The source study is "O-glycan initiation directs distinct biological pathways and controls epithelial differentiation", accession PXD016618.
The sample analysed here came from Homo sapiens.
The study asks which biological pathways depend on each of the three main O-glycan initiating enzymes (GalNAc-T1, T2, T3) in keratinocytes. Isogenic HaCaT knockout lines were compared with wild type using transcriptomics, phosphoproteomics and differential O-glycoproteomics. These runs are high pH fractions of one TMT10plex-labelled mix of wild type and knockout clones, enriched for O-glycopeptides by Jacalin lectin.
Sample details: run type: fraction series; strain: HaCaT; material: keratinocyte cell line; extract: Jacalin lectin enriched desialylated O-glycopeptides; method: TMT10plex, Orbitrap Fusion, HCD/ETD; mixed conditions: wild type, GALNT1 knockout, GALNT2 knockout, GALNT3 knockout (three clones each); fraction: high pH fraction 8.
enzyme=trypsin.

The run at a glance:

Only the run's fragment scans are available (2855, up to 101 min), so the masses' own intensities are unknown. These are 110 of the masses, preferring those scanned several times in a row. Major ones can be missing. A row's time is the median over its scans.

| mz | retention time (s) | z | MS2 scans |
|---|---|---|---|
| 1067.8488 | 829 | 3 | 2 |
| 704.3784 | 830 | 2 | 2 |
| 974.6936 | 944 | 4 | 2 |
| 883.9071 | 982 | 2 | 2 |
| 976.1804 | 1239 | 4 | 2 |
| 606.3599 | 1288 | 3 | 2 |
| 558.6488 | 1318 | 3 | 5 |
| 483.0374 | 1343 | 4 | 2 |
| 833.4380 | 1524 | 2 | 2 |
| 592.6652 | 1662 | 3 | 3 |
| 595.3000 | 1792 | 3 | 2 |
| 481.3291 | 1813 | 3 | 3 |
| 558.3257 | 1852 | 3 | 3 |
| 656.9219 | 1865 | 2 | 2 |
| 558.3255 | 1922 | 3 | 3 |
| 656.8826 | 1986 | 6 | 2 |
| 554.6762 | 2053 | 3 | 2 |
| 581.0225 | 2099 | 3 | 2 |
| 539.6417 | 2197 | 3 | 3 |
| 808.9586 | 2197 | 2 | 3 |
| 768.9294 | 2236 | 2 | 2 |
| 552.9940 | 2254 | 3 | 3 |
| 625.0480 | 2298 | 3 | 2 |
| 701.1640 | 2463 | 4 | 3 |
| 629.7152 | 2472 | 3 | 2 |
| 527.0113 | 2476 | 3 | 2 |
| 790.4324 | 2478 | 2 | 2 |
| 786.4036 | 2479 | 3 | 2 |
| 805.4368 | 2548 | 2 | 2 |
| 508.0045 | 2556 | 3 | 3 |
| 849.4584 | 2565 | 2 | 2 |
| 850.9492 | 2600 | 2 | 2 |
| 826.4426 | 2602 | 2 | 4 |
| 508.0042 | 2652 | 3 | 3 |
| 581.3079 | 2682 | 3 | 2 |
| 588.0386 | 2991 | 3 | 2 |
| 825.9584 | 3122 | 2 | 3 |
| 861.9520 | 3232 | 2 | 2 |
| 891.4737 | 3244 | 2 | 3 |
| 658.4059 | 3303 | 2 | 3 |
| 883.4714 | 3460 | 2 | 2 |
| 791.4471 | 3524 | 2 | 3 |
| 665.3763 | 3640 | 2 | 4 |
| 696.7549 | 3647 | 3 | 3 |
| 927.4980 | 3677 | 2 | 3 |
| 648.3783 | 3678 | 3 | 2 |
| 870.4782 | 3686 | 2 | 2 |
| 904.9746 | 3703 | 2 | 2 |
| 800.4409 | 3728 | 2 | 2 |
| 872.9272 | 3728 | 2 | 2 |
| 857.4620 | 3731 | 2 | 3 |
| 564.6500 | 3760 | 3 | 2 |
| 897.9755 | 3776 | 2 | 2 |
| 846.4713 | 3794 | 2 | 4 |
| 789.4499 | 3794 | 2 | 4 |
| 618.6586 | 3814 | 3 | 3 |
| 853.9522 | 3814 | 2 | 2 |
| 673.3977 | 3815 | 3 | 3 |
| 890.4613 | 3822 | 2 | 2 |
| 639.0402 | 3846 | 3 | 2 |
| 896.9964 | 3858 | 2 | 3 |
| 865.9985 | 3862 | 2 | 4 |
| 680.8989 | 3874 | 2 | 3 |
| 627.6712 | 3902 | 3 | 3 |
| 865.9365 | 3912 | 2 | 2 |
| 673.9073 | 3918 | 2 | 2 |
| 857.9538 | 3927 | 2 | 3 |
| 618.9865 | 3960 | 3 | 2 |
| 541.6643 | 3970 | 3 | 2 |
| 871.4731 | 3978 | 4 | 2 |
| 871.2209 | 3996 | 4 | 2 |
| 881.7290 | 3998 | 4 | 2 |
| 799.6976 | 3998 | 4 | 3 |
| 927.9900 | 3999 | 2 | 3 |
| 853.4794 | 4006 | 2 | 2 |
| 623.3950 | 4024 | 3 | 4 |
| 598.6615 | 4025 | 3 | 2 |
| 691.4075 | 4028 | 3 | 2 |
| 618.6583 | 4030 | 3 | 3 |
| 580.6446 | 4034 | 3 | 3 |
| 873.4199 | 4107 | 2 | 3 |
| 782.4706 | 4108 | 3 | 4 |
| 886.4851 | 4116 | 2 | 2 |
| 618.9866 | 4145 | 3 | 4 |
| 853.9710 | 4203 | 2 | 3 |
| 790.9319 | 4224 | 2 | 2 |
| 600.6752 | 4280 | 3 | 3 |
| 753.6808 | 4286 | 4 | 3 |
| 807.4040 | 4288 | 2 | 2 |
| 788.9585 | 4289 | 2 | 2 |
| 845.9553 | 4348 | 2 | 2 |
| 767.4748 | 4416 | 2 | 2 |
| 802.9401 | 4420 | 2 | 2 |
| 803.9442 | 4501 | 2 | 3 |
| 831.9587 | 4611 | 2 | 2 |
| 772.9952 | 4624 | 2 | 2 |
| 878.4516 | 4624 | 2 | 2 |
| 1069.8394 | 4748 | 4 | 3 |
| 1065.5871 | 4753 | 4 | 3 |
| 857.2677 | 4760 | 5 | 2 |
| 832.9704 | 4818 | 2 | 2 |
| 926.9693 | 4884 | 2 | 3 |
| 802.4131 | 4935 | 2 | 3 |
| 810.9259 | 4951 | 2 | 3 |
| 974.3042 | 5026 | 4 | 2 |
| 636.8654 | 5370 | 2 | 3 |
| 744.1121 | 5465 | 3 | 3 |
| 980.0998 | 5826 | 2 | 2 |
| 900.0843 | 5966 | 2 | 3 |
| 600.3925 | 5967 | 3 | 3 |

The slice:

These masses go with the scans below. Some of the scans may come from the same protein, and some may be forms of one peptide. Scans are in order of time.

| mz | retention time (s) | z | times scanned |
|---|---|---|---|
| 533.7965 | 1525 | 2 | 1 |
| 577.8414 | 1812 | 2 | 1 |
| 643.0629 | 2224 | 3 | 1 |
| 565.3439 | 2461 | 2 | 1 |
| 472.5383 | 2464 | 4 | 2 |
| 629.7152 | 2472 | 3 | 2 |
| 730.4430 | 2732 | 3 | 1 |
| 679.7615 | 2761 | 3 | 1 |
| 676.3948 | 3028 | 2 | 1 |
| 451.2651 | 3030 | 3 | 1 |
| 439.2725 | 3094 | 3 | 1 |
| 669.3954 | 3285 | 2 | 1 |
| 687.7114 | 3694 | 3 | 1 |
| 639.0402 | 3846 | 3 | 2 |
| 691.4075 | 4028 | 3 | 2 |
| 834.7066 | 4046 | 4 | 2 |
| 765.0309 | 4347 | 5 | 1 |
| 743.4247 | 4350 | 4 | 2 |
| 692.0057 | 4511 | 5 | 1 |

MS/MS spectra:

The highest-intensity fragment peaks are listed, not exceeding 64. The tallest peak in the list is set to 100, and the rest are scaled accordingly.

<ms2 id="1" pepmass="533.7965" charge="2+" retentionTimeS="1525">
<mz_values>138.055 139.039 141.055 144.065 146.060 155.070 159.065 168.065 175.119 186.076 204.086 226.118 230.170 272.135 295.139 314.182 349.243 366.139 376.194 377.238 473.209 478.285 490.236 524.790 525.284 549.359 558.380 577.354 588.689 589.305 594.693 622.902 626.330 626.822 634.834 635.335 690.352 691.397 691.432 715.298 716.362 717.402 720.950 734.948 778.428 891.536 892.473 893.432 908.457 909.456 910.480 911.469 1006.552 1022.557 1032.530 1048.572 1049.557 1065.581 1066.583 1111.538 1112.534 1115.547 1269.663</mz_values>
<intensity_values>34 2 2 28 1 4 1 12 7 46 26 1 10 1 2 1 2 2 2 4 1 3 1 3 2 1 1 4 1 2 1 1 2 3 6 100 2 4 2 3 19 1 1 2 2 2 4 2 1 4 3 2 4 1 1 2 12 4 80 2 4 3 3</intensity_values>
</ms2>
Interpreted peaks: 1066.583 parent | 230.170 cleaved tag | 175.119 y1 | 577.354 b3 | 377.238 b1 | 691.397 b4 | 892.473 b6 | 478.285 b2 | 524.790 parent-H2O 2+ | 690.352 y6 | 349.243 a1 | 589.305 y5 | 778.428 b5 | 525.284 parent-NH3 2+ | 376.194 y3 | 490.236 y4 | 473.209 y4-NH3 | 272.135 y2-NH3 | 549.359 a3
Best match: (tmt)-FTVNSNR
How sure: 90%
Other contenders: none
Source protein: Polypeptide N-acetylgalactosaminyltransferase 5 (GALNT5, Q7Z7M9)

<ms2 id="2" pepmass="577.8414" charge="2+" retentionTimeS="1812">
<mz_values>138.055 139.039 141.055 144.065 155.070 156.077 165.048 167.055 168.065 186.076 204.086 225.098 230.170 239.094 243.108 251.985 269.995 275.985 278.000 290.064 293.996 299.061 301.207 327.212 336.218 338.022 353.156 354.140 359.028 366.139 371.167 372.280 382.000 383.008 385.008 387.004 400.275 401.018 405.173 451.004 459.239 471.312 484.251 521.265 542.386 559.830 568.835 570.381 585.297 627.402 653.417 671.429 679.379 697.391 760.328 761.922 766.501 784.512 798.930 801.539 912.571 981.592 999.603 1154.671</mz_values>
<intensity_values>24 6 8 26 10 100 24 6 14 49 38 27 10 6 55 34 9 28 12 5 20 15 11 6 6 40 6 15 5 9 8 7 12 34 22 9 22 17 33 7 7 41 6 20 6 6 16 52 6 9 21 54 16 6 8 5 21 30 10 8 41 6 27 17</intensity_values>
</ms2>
Interpreted peaks: 156.077 y1 | 243.108 y2 | 671.429 b5 | 570.381 b4 | 471.312 b3 | 912.571 b7 | 784.512 b6 | 225.098 y2-H2O | 999.603 b8 | 400.275 b2 | 766.501 b6-H2O | 653.417 b5-H2O | 1154.671 parent | 568.835 parent-H2O 2+ | 354.140 y3-NH3 | 301.207 b1 | 230.170 cleaved tag | 371.167 y3 | 372.280 a2 | 353.156 y3-H2O | 981.592 b8-H2O | 585.297 y5 | 542.386 a4 | 484.251 y4
Best match: (tmt)-AVAVTLQSH
How sure: 99%
Other contenders: none
Source protein: Protein YIPF3 (YIPF3, Q9GZM5)

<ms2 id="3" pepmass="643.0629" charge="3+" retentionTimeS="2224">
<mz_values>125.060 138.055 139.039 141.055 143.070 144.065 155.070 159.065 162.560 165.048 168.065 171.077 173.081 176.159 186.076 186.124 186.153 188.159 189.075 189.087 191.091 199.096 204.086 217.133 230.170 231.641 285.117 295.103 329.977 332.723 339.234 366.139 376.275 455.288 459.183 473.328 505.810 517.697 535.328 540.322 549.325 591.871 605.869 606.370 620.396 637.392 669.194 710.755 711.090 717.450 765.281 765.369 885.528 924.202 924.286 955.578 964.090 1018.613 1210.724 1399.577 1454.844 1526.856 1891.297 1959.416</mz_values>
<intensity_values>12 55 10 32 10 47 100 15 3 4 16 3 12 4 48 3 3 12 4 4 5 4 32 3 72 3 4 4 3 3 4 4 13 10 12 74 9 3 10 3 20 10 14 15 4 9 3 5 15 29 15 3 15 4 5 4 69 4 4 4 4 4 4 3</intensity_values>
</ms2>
Interpreted peaks: 473.328 y2 | 230.170 cleaved tag | 964.090 parent 2+ | 717.450 y4 | 549.325 b6 2+ | 606.370 b7 2+ isotope | 605.869 b7 2+ | 376.275 y1 | 455.288 b4 2+ | 637.392 parent-NH3 3+ | 505.810 b5 2+ | 620.396 y3 | 1210.724 b7 | 1454.844 b9 | 339.234 a1 | 1018.613 y7 | 540.322 b6-H2O 2+
Best match: (tmt)-HK(tmt)ANTSLPFPK(tmt)
How sure: 95%
Other contenders: none
Source protein: Polypeptide N-acetylgalactosaminyltransferase 5 (GALNT5, Q7Z7M9)

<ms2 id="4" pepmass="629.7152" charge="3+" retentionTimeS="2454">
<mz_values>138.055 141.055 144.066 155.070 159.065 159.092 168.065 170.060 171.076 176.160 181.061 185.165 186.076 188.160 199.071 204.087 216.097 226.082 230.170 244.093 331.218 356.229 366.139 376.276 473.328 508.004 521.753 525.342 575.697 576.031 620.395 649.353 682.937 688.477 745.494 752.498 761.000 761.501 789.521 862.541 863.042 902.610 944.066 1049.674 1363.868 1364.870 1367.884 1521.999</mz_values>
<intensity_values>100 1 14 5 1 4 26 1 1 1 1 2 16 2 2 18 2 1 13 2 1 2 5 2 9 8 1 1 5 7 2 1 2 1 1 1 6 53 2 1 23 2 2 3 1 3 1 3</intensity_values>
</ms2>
Interpreted peaks: 138.055 HexNAc fragment | 761.501 Y0 2+ | 168.065 HexNAc-2H2O | 863.042 Y1 2+ | 204.087 HexNAc | 186.076 HexNAc-H2O | 144.066 HexNAc fragment | 230.170 cleaved tag | 473.328 y2 | 508.004 Y0 3+ | 576.031 Y1 3+ isotope | 366.139 HexHexNAc | 575.697 Y1 3+ | 1521.999 Y0 | 1049.674 b5 | 376.276 y1 | 944.066 parent 2+ | 620.395 y3 | 902.610 b4 | 789.521 b3 | 688.477 b2 | 525.342 b5 2+ | 331.218 b1
Best match: (tmt)-TK(tmt)TIFPK(tmt) plus O-linked sugar of composition HexNAc1Hex1 (+365.132 Da), site not determined
How sure: 90%
Other contenders: none
Source protein: Polypeptide N-acetylgalactosaminyltransferase 5 (GALNT5, Q7Z7M9)

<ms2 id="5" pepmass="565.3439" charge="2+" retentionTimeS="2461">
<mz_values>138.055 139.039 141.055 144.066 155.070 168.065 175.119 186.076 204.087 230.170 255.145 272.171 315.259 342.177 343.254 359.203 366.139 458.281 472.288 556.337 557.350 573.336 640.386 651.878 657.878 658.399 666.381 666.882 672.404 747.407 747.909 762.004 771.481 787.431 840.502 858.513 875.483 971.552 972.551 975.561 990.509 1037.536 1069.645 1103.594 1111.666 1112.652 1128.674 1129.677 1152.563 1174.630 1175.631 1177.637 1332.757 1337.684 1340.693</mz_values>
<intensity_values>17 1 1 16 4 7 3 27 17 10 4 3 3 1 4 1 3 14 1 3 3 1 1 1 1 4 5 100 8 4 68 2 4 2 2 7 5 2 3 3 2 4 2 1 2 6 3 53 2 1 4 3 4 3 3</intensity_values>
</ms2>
Interpreted peaks: 1129.677 parent | 458.281 b2 | 230.170 cleaved tag | 672.404 y6 | 858.513 b6 | 255.145 y2-NH3 | 771.481 b5 | 658.399 b4 | 343.254 b1 | 315.259 a1 | 557.350 b3 | 556.337 parent-H2O 2+ | 175.119 y1 | 272.171 y2 | 787.431 y7 | 840.502 b6-H2O | 359.203 y3 | 472.288 y4 | 640.386 b4-H2O | 573.336 y5 | 342.177 y3-NH3
Best match: (tmt)-IDVTLSPR
How sure: 99%
Other contenders: none
Source protein: Polypeptide N-acetylgalactosaminyltransferase 5 (GALNT5, Q7Z7M9)

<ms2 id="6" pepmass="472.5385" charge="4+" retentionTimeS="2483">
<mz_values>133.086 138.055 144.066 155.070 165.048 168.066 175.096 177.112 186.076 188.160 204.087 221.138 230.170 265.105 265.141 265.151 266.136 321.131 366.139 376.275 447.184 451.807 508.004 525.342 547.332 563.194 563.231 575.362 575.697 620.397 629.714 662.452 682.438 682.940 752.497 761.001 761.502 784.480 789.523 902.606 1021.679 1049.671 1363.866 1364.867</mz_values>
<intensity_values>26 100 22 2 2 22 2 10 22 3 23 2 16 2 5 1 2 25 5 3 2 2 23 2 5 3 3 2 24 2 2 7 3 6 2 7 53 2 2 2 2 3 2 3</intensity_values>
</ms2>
Interpreted peaks: 138.055 HexNAc fragment | 761.502 Y0 2+ | 575.697 Y1 3+ | 204.087 HexNAc | 508.004 Y0 3+ | 144.066 HexNAc fragment | 168.066 HexNAc-2H2O | 186.076 HexNAc-H2O | 230.170 cleaved tag | 366.139 HexHexNAc | 1049.671 b5 | 376.275 y1 | 620.397 y3 | 902.606 b4 | 789.523 b3 | 451.807 b4 2+ | 629.714 parent 3+ | 525.342 b5 2+ | 1021.679 a5
Best match: (tmt)-TK(tmt)TIFPK(tmt) with O-linked sugar of composition HexNAc1Hex1 (+365.132 Da) (unlocalised)
How sure: 90%
Other contenders: none
Source protein: Polypeptide N-acetylgalactosaminyltransferase 5 (GALNT5, Q7Z7M9)

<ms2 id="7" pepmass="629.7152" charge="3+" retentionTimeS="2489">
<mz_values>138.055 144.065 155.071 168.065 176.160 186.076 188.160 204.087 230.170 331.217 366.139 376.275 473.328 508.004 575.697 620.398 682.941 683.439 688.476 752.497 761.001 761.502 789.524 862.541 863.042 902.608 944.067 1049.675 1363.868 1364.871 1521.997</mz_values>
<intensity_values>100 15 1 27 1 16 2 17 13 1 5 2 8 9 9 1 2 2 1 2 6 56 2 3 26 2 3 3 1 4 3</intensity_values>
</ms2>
Interpreted peaks: 138.055 HexNAc fragment | 761.502 Y0 2+ | 168.065 HexNAc-2H2O | 863.042 Y1 2+ | 204.087 HexNAc | 186.076 HexNAc-H2O | 144.065 HexNAc fragment | 230.170 cleaved tag | 575.697 Y1 3+ | 508.004 Y0 3+ | 473.328 y2 | 366.139 HexHexNAc | 1521.997 Y0 | 944.067 parent 2+ | 1049.675 b5 | 376.275 y1 | 789.524 b3 | 902.608 b4 | 620.398 y3 | 688.476 b2 | 331.217 b1
Best match: (tmt)-TK(tmt)TIFPK(tmt) plus O-linked sugar of composition HexNAc1Hex1 (+365.132 Da), site not determined
How sure: 90%
Other contenders: none
Source protein: Polypeptide N-acetylgalactosaminyltransferase 5 (GALNT5, Q7Z7M9)

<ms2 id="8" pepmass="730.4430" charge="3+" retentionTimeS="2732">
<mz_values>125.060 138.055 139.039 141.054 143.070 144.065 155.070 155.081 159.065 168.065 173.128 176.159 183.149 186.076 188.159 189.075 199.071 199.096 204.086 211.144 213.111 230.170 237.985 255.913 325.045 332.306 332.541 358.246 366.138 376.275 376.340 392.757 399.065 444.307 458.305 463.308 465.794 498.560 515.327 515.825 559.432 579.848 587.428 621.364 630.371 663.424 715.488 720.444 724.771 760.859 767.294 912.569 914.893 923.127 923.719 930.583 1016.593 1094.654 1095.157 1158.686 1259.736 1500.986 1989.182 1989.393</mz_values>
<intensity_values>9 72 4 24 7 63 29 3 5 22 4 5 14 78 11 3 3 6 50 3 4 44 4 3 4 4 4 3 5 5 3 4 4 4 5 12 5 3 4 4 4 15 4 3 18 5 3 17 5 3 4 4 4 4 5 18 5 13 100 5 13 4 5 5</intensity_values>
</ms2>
Interpreted peaks: 1095.157 parent 2+ | 230.170 cleaved tag | 930.583 y7 | 630.371 b7 2+ | 720.444 y5 | 579.848 b6 2+ | 1259.736 b7 | 463.308 y2 | 1158.686 b6 | 376.275 y1 | 458.305 b4 2+ | 465.794 y7 2+ | 663.424 y4 | 724.771 parent-NH3 3+ | 515.825 b5 2+ isotope | 559.432 a1 | 587.428 b1 | 515.327 b5 2+ | 912.569 y7-H2O | 392.757 b3-H2O 2+ | 621.364 b7-H2O 2+ | 358.246 b2 2+ | 715.488 b2
Best match: (tmt)-K(tmt)QSINETPLGSLSK(tmt)
How sure: 99%
Other contenders: none
Source protein: Polypeptide N-acetylgalactosaminyltransferase 5 (GALNT5, Q7Z7M9)

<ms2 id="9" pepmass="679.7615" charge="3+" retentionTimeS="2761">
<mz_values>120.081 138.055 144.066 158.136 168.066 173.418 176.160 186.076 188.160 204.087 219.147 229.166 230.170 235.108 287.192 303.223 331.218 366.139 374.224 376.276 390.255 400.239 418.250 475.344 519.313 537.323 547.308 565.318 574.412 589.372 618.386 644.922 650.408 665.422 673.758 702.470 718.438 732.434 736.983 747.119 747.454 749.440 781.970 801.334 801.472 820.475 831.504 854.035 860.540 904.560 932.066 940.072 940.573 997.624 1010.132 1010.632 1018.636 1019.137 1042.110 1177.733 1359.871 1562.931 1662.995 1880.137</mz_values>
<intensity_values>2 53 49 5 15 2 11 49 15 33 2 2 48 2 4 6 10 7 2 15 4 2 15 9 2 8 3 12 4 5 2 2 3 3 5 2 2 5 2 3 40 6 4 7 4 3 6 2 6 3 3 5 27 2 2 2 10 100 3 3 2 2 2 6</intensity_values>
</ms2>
Interpreted peaks: 1019.137 parent 2+ | 230.170 cleaved tag | 418.250 b2 | 376.276 y1 | 565.318 b3 | 331.218 b1 | 475.344 y2 | 537.323 a3 | 303.223 a1 | 749.440 b5 | 860.540 y6 | 831.504 b12 2+ | 673.758 parent-H2O 3+ | 732.434 b10 2+ | 589.372 b7 2+ | 390.255 a2 | 781.970 b11 2+ | 574.412 y3 | 820.475 b6 | 547.308 b3-H2O | 1177.733 b7 | 1359.871 y9 | 400.239 b2-H2O | 854.035 y12 2+ | 120.081 immonium F | 644.922 y8 2+ | 702.470 y4 | 1562.931 b11 | 736.983 y10 2+
Best match: (tmt)-TSFIAAK(tmt)GTQVVK(tmt)
How sure: 99%
Other contenders: none
Source protein: Polypeptide N-acetylgalactosaminyltransferase 5 (GALNT5, Q7Z7M9)

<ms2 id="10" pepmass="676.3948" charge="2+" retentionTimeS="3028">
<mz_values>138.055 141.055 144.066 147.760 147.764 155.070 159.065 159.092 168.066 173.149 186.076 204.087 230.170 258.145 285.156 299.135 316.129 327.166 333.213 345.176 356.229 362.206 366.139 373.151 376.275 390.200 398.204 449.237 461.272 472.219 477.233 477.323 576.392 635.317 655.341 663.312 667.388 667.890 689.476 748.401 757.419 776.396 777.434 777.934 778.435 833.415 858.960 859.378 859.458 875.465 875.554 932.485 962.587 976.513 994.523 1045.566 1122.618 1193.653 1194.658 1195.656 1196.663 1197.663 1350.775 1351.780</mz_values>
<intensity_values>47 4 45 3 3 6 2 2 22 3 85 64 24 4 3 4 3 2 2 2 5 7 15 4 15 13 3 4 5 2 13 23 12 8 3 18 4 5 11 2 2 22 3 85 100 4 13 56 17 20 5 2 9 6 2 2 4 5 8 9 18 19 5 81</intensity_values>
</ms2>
Interpreted peaks: 1351.780 parent | 230.170 cleaved tag | 477.323 y2 | 776.396 b4 | 875.465 b5 | 663.312 b3 | 376.275 y1 | 390.200 b1 | 477.233 b2 | 576.392 y3 | 689.476 y4 | 962.587 y6 | 635.317 a3 | 362.206 a1 | 976.513 b6 | 875.554 y5 | 667.890 parent-H2O 2+ isotope | 667.388 parent-H2O 2+ | 449.237 a2 | 748.401 a4 | 159.092 immonium W
Best match: (tmt)-C(cam)SWLVTK(tmt)
How sure: 98%
Other contenders: none
Source protein: Tumor necrosis factor receptor superfamily member 14 (TNFRSF14, Q92956)

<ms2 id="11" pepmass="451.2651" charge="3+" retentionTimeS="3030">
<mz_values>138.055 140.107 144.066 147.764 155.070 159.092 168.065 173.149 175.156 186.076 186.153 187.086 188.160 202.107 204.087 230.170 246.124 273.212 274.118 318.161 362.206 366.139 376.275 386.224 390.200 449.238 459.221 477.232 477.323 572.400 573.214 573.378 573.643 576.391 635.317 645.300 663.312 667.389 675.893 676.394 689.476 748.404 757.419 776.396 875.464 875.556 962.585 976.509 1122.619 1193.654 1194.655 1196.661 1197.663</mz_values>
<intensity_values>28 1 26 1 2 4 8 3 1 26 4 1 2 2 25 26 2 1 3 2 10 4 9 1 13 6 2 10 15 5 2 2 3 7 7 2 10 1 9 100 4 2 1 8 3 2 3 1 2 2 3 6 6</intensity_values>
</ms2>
The same neutral mass as scan 10, in a different charge state and at about the same time. The peaks in common include scan 10's b5, b6, y1, y2, y3, y4, y5 and y6.
Interpreted peaks: 676.394 parent 2+ | 230.170 cleaved tag | 477.323 y2 | 390.200 b1 | 477.232 b2 | 362.206 a1 | 663.312 b3 | 376.275 y1 | 776.396 b4 | 576.391 y3 | 635.317 a3 | 449.238 a2 | 689.476 y4 | 159.092 immonium W | 875.464 b5 | 962.585 y6 | 645.300 b3-H2O | 748.404 a4 | 459.221 b2-H2O | 875.556 y5 | 976.509 b6
Best match: (tmt)-C(cam)SWLVTK(tmt)
How sure: 99%
Other contenders: none
Source protein: Tumor necrosis factor receptor superfamily member 14 (TNFRSF14, Q92956)

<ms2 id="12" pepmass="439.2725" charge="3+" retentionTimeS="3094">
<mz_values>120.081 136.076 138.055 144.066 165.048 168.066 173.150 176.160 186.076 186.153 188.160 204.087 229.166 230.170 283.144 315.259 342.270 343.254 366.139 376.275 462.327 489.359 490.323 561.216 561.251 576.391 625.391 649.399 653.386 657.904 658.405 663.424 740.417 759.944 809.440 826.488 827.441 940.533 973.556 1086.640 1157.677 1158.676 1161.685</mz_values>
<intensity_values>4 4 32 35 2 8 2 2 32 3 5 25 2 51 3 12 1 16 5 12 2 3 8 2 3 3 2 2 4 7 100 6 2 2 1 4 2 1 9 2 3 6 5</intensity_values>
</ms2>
Interpreted peaks: 658.405 parent 2+ | 230.170 cleaved tag | 343.254 b1 | 376.275 y1 | 315.259 a1 | 973.556 y6 | 490.323 b2 | 663.424 y4 | 120.081 immonium F | 653.386 b3 | 826.488 y5 | 136.076 immonium Y | 489.359 y2 | 576.391 y3 | 462.327 a2 | 740.417 b4 | 625.391 a3 | 809.440 b5-H2O | 940.533 b6
Best match: (tmt)-IFYSSIK(tmt)
How sure: 99%
Other contenders: none
Source protein: Polypeptide N-acetylgalactosaminyltransferase 5 (GALNT5, Q7Z7M9)

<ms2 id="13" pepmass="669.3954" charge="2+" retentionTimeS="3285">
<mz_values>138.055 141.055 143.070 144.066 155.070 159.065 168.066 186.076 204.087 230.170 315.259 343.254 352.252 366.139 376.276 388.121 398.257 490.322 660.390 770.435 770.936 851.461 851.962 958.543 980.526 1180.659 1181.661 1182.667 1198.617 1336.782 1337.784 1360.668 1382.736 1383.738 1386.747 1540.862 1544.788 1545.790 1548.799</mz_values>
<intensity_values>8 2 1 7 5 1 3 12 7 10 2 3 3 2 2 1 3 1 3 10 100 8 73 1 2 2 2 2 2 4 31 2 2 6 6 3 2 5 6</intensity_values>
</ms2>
Interpreted peaks: 1337.784 parent | 230.170 cleaved tag | 343.254 b1 | 660.390 parent-H2O 2+ | 315.259 a1 | 376.276 y1 | 490.322 y2
Best match: (tmt)-ISPASYNK(tmt)
How sure: 90%
Other contenders: none
Source protein: Probable helicase senataxin (SETX, Q7Z333)

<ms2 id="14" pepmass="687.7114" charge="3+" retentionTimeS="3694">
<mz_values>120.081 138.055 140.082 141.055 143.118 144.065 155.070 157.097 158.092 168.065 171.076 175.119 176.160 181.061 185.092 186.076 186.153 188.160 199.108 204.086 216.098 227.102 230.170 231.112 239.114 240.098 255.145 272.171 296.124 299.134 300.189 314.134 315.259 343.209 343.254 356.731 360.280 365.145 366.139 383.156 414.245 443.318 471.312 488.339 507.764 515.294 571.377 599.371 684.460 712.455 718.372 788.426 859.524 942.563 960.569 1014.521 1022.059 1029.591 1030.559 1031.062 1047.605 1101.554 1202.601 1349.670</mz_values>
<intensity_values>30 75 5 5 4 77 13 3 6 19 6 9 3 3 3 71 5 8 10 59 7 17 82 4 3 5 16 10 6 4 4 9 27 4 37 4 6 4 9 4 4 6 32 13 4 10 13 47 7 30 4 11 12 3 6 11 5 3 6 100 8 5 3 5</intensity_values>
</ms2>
Interpreted peaks: 1031.062 parent 2+ | 230.170 cleaved tag | 599.371 b3 | 343.254 b1 | 471.312 b2 | 712.455 b4 | 120.081 immonium F | 315.259 a1 | 255.145 y2-NH3 | 571.377 a3 | 859.524 b5 | 1014.521 y10 | 788.426 y8 | 515.294 y5 | 272.171 y2 | 175.119 y1 | 314.134 SPE internal | 1047.605 b7 | 684.460 a4 | 443.318 a2 | 296.124 SPE-H2O internal | 960.569 b6 | 158.092 y1-NH3 | 1101.554 y11 | 1349.670 y13 | 343.209 y3 | 414.245 y4 | 507.764 y10 2+ | 1029.591 b7-H2O | 1202.601 y12 | 942.563 b6-H2O
Best match: (tmt)-IQQLFTSPESSVTAAPR
How sure: 99%
Other contenders: none
Source protein: Protein FAM3A (FAM3A, P98173)

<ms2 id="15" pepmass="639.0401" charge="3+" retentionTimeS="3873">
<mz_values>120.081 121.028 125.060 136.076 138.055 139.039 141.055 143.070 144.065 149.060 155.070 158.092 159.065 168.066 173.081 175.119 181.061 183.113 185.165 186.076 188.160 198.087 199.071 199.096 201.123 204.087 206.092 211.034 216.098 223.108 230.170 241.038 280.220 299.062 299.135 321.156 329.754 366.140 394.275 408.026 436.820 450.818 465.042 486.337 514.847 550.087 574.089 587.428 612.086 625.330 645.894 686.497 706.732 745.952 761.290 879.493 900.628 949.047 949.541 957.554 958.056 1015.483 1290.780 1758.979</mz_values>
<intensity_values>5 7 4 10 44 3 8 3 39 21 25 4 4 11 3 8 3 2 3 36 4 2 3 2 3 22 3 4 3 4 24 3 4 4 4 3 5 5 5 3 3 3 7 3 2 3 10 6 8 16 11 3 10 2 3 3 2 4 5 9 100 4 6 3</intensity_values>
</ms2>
Interpreted peaks: 958.056 parent 2+ | 230.170 cleaved tag | 625.330 y5 | 645.894 b8 2+ | 136.076 immonium Y | 175.119 y1 | 1290.780 b8 | 587.428 b1 | 120.081 immonium F | 394.275 b3 2+ | 1015.483 y9 | 158.092 y1-NH3 | 486.337 b5 2+ | 321.156 y2-NH3 | 686.497 b2 | 450.818 b4 2+ | 745.952 b10 2+ | 900.628 b4 | 514.847 b6 2+
Best match: (tmt)-K(tmt)VTIAGFDLSSYR
How sure: 99%
Other contenders: none
Source protein: Protein-tyrosine sulfotransferase 2 (TPST2, O60704)

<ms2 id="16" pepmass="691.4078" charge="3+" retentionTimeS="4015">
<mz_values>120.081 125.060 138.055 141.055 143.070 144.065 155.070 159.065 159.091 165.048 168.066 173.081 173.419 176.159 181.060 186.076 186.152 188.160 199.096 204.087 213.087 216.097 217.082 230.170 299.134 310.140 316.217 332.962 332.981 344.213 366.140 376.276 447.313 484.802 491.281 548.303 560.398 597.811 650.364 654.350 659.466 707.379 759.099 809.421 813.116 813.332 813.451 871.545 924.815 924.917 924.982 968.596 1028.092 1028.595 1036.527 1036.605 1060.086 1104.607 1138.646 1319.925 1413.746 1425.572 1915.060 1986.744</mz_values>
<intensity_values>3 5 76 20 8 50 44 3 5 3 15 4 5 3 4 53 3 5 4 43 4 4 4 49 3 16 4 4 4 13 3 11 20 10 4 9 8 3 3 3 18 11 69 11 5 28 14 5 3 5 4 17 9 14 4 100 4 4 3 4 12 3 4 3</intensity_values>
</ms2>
Interpreted peaks: 1036.605 parent 2+ | 230.170 cleaved tag | 447.313 y2 | 659.466 y4 | 968.596 y7 | 813.451 b12 2+ | 344.213 b1 | 1413.746 b10 | 376.276 y1 | 707.379 b10 2+ | 484.802 y7 2+ | 548.303 b3 | 560.398 y3 | 871.545 y6 | 159.091 immonium W | 491.281 b2 | 316.217 a1 | 1104.607 b7 | 120.081 immonium F
Best match: (tmt)-NFGWRTIPPDVIAK(tmt)
How sure: 99%
Other contenders: none
Source protein: Polypeptide N-acetylgalactosaminyltransferase 5 (GALNT5, Q7Z7M9)

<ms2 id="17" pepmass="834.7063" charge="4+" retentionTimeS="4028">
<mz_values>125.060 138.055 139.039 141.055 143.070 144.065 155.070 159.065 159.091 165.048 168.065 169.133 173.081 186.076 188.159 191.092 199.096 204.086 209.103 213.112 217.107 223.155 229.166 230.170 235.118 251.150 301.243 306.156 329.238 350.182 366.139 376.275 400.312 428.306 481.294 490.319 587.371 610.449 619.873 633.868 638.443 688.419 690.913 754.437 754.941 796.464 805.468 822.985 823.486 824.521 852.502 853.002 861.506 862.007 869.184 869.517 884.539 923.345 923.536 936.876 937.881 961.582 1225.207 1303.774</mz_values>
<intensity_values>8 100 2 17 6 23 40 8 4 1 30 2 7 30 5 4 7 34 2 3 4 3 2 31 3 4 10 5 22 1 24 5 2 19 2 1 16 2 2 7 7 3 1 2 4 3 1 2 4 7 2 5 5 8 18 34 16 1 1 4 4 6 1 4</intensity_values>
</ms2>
Interpreted peaks: 138.055 HexNAc fragment | 204.086 HexNAc | 869.517 Y0 3+ isotope | 230.170 cleaved tag | 186.076 HexNAc-H2O | 168.065 HexNAc-2H2O | 366.139 HexHexNAc | 144.065 HexNAc fragment | 329.238 b1 | 428.306 b2 | 869.184 Y0 3+ | 587.371 y3 | 884.539 y6 | 301.243 a1 | 862.007 b13 2+ isotope | 824.521 b5 | 633.868 b9 2+ | 638.443 b4 | 961.582 b6 | 306.156 HPA internal | 861.506 b13 2+ | 376.275 y1 | 936.876 Y1 3+ | 159.091 immonium W | 251.150 HL internal | 823.486 y13 2+ isotope | 235.118 HP internal | 688.419 y4 | 223.155 HL-CO internal | 400.312 a2 | 852.502 b13-H2O 2+ | 610.449 a4 | 822.985 y13 2+ | 481.294 b6 2+ | 754.437 b11 2+ | 209.103 AH internal | 490.319 y2
Best match: (tmt)-VVPLWHPAHLQTLPVTPNK(tmt) with O-linked sugar of composition HexNAc2Hex2 (+730.264 Da); the site is not settled
How sure: 90%
Other contenders: none
Source protein: Polypeptide N-acetylgalactosaminyltransferase 5 (GALNT5, Q7Z7M9)

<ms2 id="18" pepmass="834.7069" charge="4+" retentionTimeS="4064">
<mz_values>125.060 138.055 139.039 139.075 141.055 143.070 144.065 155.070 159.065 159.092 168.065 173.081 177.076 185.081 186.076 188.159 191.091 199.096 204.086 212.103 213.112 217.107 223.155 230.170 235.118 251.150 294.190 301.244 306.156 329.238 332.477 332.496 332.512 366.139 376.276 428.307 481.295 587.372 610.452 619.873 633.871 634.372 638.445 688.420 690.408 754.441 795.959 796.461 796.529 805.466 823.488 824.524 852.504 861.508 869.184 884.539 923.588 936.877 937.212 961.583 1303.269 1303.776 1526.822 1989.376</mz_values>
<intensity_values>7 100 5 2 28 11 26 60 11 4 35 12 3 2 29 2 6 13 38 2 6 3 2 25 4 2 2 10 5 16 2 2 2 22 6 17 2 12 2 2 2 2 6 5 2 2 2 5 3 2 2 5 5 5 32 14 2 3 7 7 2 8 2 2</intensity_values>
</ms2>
Interpreted peaks: 138.055 HexNAc fragment | 204.086 HexNAc | 168.065 HexNAc-2H2O | 869.184 Y0 3+ | 186.076 HexNAc-H2O | 144.065 HexNAc fragment | 230.170 cleaved tag | 366.139 HexHexNAc | 428.307 b2 | 329.238 b1 | 884.539 y6 | 587.372 y3 | 301.244 a1 | 937.212 Y1 3+ isotope | 961.583 b6 | 638.445 b4 | 376.276 y1 | 688.420 y4 | 824.524 b5 | 306.156 HPA internal | 861.508 b13 2+ | 852.504 b13-H2O 2+ | 159.092 immonium W | 235.118 HP internal | 796.529 a5 | 936.877 Y1 3+ | 251.150 HL internal | 634.372 b9 2+ isotope | 690.408 b10 2+ | 1303.269 Y0 2+ | 610.452 a4 | 754.441 b11 2+ | 795.959 b12-H2O 2+ | 633.871 b9 2+ | 223.155 HL-CO internal | 294.190 y3 2+ | 481.295 b6 2+ | 212.103 PN internal
Best match: (tmt)-VVPLWHPAHLQTLPVTPNK(tmt) with O-linked sugar of composition HexNAc2Hex2 (+730.264 Da); the site is not settled
How sure: 90%
Other contenders: none
Source protein: Polypeptide N-acetylgalactosaminyltransferase 5 (GALNT5, Q7Z7M9)

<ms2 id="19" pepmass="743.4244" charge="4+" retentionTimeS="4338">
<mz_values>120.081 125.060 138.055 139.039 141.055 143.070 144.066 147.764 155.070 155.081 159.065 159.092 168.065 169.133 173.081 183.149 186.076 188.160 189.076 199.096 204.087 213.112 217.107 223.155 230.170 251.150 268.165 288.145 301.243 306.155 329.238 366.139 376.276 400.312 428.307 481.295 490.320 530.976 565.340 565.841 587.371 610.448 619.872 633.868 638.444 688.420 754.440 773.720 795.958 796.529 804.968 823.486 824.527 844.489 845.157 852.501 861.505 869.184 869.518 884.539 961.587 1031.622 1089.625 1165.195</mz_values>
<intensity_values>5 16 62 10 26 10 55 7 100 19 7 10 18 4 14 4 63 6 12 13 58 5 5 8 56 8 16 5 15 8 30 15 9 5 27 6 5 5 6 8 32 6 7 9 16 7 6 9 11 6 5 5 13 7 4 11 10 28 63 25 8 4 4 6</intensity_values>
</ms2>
Interpreted peaks: 186.076 HexNAc-H2O | 869.518 Y0 3+ isotope | 138.055 HexNAc fragment | 204.087 HexNAc | 230.170 cleaved tag | 144.066 HexNAc fragment | 587.371 y3 | 329.238 b1 | 869.184 Y0 3+ | 428.307 b2 | 884.539 y6 | 168.065 HexNAc-2H2O | 638.444 b4 | 366.139 HexHexNAc | 301.243 a1 | 824.527 b5 | 852.501 b13-H2O 2+ | 795.958 b12-H2O 2+ | 861.505 b13 2+ | 159.092 immonium W | 633.868 b9 2+ | 376.276 y1 | 306.155 HPA internal | 251.150 HL internal | 961.587 b6 | 565.841 b8 2+ isotope | 223.155 HL-CO internal | 688.420 y4 | 754.440 b11 2+ | 481.295 b6 2+ | 610.448 a4 | 796.529 a5 | 565.340 b8 2+ | 490.320 y2 | 400.312 a2 | 804.968 b12 2+ | 1089.625 y17 2+
Best match: (tmt)-VVPLWHPAHLQTLPVTPNK(tmt), carrying O-linked sugar of composition HexNAc1Hex1 (+365.132 Da) at an undetermined site
How sure: 90%
Other contenders: none
Source protein: Polypeptide N-acetylgalactosaminyltransferase 5 (GALNT5, Q7Z7M9)

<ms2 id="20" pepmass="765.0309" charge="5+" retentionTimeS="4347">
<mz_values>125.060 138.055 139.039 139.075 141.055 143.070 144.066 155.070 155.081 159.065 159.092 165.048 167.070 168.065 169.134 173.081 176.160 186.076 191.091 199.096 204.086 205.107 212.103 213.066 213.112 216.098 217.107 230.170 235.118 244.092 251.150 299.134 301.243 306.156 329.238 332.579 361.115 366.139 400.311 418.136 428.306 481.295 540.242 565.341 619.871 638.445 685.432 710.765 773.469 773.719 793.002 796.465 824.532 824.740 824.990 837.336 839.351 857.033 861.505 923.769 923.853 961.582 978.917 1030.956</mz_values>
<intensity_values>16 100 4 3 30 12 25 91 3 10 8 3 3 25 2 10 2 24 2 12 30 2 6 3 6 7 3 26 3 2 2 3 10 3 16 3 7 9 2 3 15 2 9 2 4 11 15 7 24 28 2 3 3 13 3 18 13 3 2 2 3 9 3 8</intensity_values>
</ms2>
Interpreted peaks: none made
Best match: no confident match

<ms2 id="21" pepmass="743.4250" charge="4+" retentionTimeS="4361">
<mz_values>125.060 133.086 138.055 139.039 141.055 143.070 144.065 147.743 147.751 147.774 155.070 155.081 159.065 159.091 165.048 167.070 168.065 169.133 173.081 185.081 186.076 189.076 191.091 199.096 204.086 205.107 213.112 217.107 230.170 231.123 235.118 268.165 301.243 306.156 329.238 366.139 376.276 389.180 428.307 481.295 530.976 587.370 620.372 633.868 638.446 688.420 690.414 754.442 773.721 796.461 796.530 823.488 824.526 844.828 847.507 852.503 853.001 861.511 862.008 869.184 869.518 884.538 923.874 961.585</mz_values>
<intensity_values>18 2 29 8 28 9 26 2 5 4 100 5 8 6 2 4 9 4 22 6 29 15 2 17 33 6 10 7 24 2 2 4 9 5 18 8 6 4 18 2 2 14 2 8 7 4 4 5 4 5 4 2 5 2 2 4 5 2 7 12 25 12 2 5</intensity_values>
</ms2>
Interpreted peaks: 204.086 HexNAc | 138.055 HexNAc fragment | 186.076 HexNAc-H2O | 144.065 HexNAc fragment | 869.518 Y0 3+ isotope | 230.170 cleaved tag | 428.307 b2 | 329.238 b1 | 587.370 y3 | 884.538 y6 | 869.184 Y0 3+ | 168.065 HexNAc-2H2O | 301.243 a1 | 633.868 b9 2+ | 366.139 HexHexNAc | 638.446 b4 | 159.091 immonium W | 376.276 y1 | 824.526 b5 | 306.156 HPA internal | 754.442 b11 2+ | 796.461 b12-NH3 2+ | 853.001 b13-NH3 2+ | 961.585 b6 | 688.420 y4 | 852.503 b13-H2O 2+ | 796.530 a5 | 690.414 b10 2+ | 481.295 b6 2+ | 235.118 HP internal | 861.511 b13 2+
Best match: (tmt)-VVPLWHPAHLQTLPVTPNK(tmt) and O-linked sugar of composition HexNAc1Hex1 (+365.132 Da), position not fixed by the fragments
How sure: 90%
Other contenders: none
Source protein: Polypeptide N-acetylgalactosaminyltransferase 5 (GALNT5, Q7Z7M9)

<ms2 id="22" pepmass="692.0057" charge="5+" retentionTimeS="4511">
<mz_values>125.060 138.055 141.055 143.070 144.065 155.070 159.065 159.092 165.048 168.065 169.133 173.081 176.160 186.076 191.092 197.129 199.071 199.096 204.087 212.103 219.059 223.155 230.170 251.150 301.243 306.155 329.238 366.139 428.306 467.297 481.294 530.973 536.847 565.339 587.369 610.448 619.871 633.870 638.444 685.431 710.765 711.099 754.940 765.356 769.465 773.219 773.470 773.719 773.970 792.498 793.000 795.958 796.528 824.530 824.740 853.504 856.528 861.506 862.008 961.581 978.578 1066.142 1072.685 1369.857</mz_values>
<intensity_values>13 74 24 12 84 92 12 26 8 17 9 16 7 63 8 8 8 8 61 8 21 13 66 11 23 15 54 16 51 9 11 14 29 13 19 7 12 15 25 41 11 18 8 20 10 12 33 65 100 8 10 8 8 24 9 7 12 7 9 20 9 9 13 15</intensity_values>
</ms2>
Interpreted peaks: 773.970 Y0 4+ 2nd isotope | 144.065 HexNAc fragment | 138.055 HexNAc fragment | 230.170 cleaved tag | 773.719 Y0 4+ isotope | 186.076 HexNAc-H2O | 204.087 HexNAc | 329.238 b1 | 428.306 b2 | 685.431 y8 2+ | 773.470 Y0 4+ | 536.847 y5 2+ | 159.092 immonium W | 638.444 b4 | 824.530 b5 | 301.243 a1 | 961.581 b6 | 587.369 y6 2+ | 711.099 y15 3+ isotope | 168.065 HexNAc-2H2O | 366.139 HexHexNAc | 306.155 HPA internal | 1369.857 y8 | 633.870 b9 2+ | 1072.685 y5 | 565.339 b8 2+ | 223.155 HL-CO internal | 856.528 y11 2+ | 710.765 y15 3+ | 481.294 b6 2+ | 251.150 HL internal | 793.000 y10 2+ isotope | 862.008 b13 2+ isotope | 169.133 VP-CO internal | 212.103 PN internal | 795.958 b12-H2O 2+ | 197.129 VP internal | 792.498 y10 2+ | 796.528 a5 | 610.448 a4 | 861.506 b13 2+
Best match: (tmt)-VVPLWHPAHLQTLPVTPNK(tmt)QK(tmt) with O-linked sugar of composition HexNAc1Hex1 (+365.132 Da); the site is not settled
How sure: 90%
Other contenders: none
Source protein: Polypeptide N-acetylgalactosaminyltransferase 5 (GALNT5, Q7Z7M9)

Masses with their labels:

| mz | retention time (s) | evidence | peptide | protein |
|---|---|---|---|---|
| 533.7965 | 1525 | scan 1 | (tmt)-FTVNSNR | GALNT5 |
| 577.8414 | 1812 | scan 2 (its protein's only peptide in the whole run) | (tmt)-AVAVTLQSH | YIPF3 (rests on one peptide) |
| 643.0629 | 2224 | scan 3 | (tmt)-HK(tmt)ANTSLPFPK(tmt) | GALNT5 |
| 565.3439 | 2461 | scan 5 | (tmt)-IDVTLSPR | GALNT5 |
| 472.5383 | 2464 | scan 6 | (tmt)-TK(tmt)TIFPK(tmt) and O-linked sugar of composition HexNAc1Hex1 (+365.132 Da), position not fixed by the fragments | GALNT5 |
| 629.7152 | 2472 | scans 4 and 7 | (tmt)-TK(tmt)TIFPK(tmt) + O-linked sugar of composition HexNAc1Hex1 (+365.132 Da) (site open) | GALNT5 |
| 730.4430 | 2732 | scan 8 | (tmt)-K(tmt)QSINETPLGSLSK(tmt) | GALNT5 |
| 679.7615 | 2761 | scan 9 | (tmt)-TSFIAAK(tmt)GTQVVK(tmt) | GALNT5 |
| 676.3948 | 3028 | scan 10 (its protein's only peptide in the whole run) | (tmt)-C(cam)SWLVTK(tmt) | TNFRSF14 (rests on one peptide) |
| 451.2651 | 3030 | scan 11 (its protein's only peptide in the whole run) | (tmt)-C(cam)SWLVTK(tmt) | TNFRSF14 (rests on one peptide) |
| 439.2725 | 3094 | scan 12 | (tmt)-IFYSSIK(tmt) | GALNT5 |
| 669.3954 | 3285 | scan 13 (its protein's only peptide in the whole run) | (tmt)-ISPASYNK(tmt) | SETX (rests on one peptide) |
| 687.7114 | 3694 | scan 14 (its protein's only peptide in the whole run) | (tmt)-IQQLFTSPESSVTAAPR | FAM3A (rests on one peptide) |
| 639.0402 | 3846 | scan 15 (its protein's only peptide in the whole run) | (tmt)-K(tmt)VTIAGFDLSSYR | TPST2 (rests on one peptide) |
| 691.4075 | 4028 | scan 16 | (tmt)-NFGWRTIPPDVIAK(tmt) | GALNT5 |
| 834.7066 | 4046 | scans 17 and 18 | (tmt)-VVPLWHPAHLQTLPVTPNK(tmt) with O-linked sugar of composition HexNAc2Hex2 (+730.264 Da); the site is not settled | GALNT5 |
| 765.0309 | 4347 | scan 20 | unknown | - |
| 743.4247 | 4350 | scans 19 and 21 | (tmt)-VVPLWHPAHLQTLPVTPNK(tmt) with O-linked sugar of composition HexNAc1Hex1 (+365.132 Da) (unlocalised) | GALNT5 |
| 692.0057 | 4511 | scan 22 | (tmt)-VVPLWHPAHLQTLPVTPNK(tmt)QK(tmt) with O-linked sugar of composition HexNAc1Hex1 (+365.132 Da) (unlocalised) | GALNT5 |

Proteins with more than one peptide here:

- Scans 1, 3, 4, 5, 6, 7, 8, 9, 12, 16, 17, 18, 19, 21 and 22: 10 peptides of Polypeptide N-acetylgalactosaminyltransferase 5 (GALNT5, Q7Z7M9). These scans cover residues 66-72, 123-143, 171-183, 270-287, 290-303, 343-349, 426-433 and 643-656 of its 940 residues.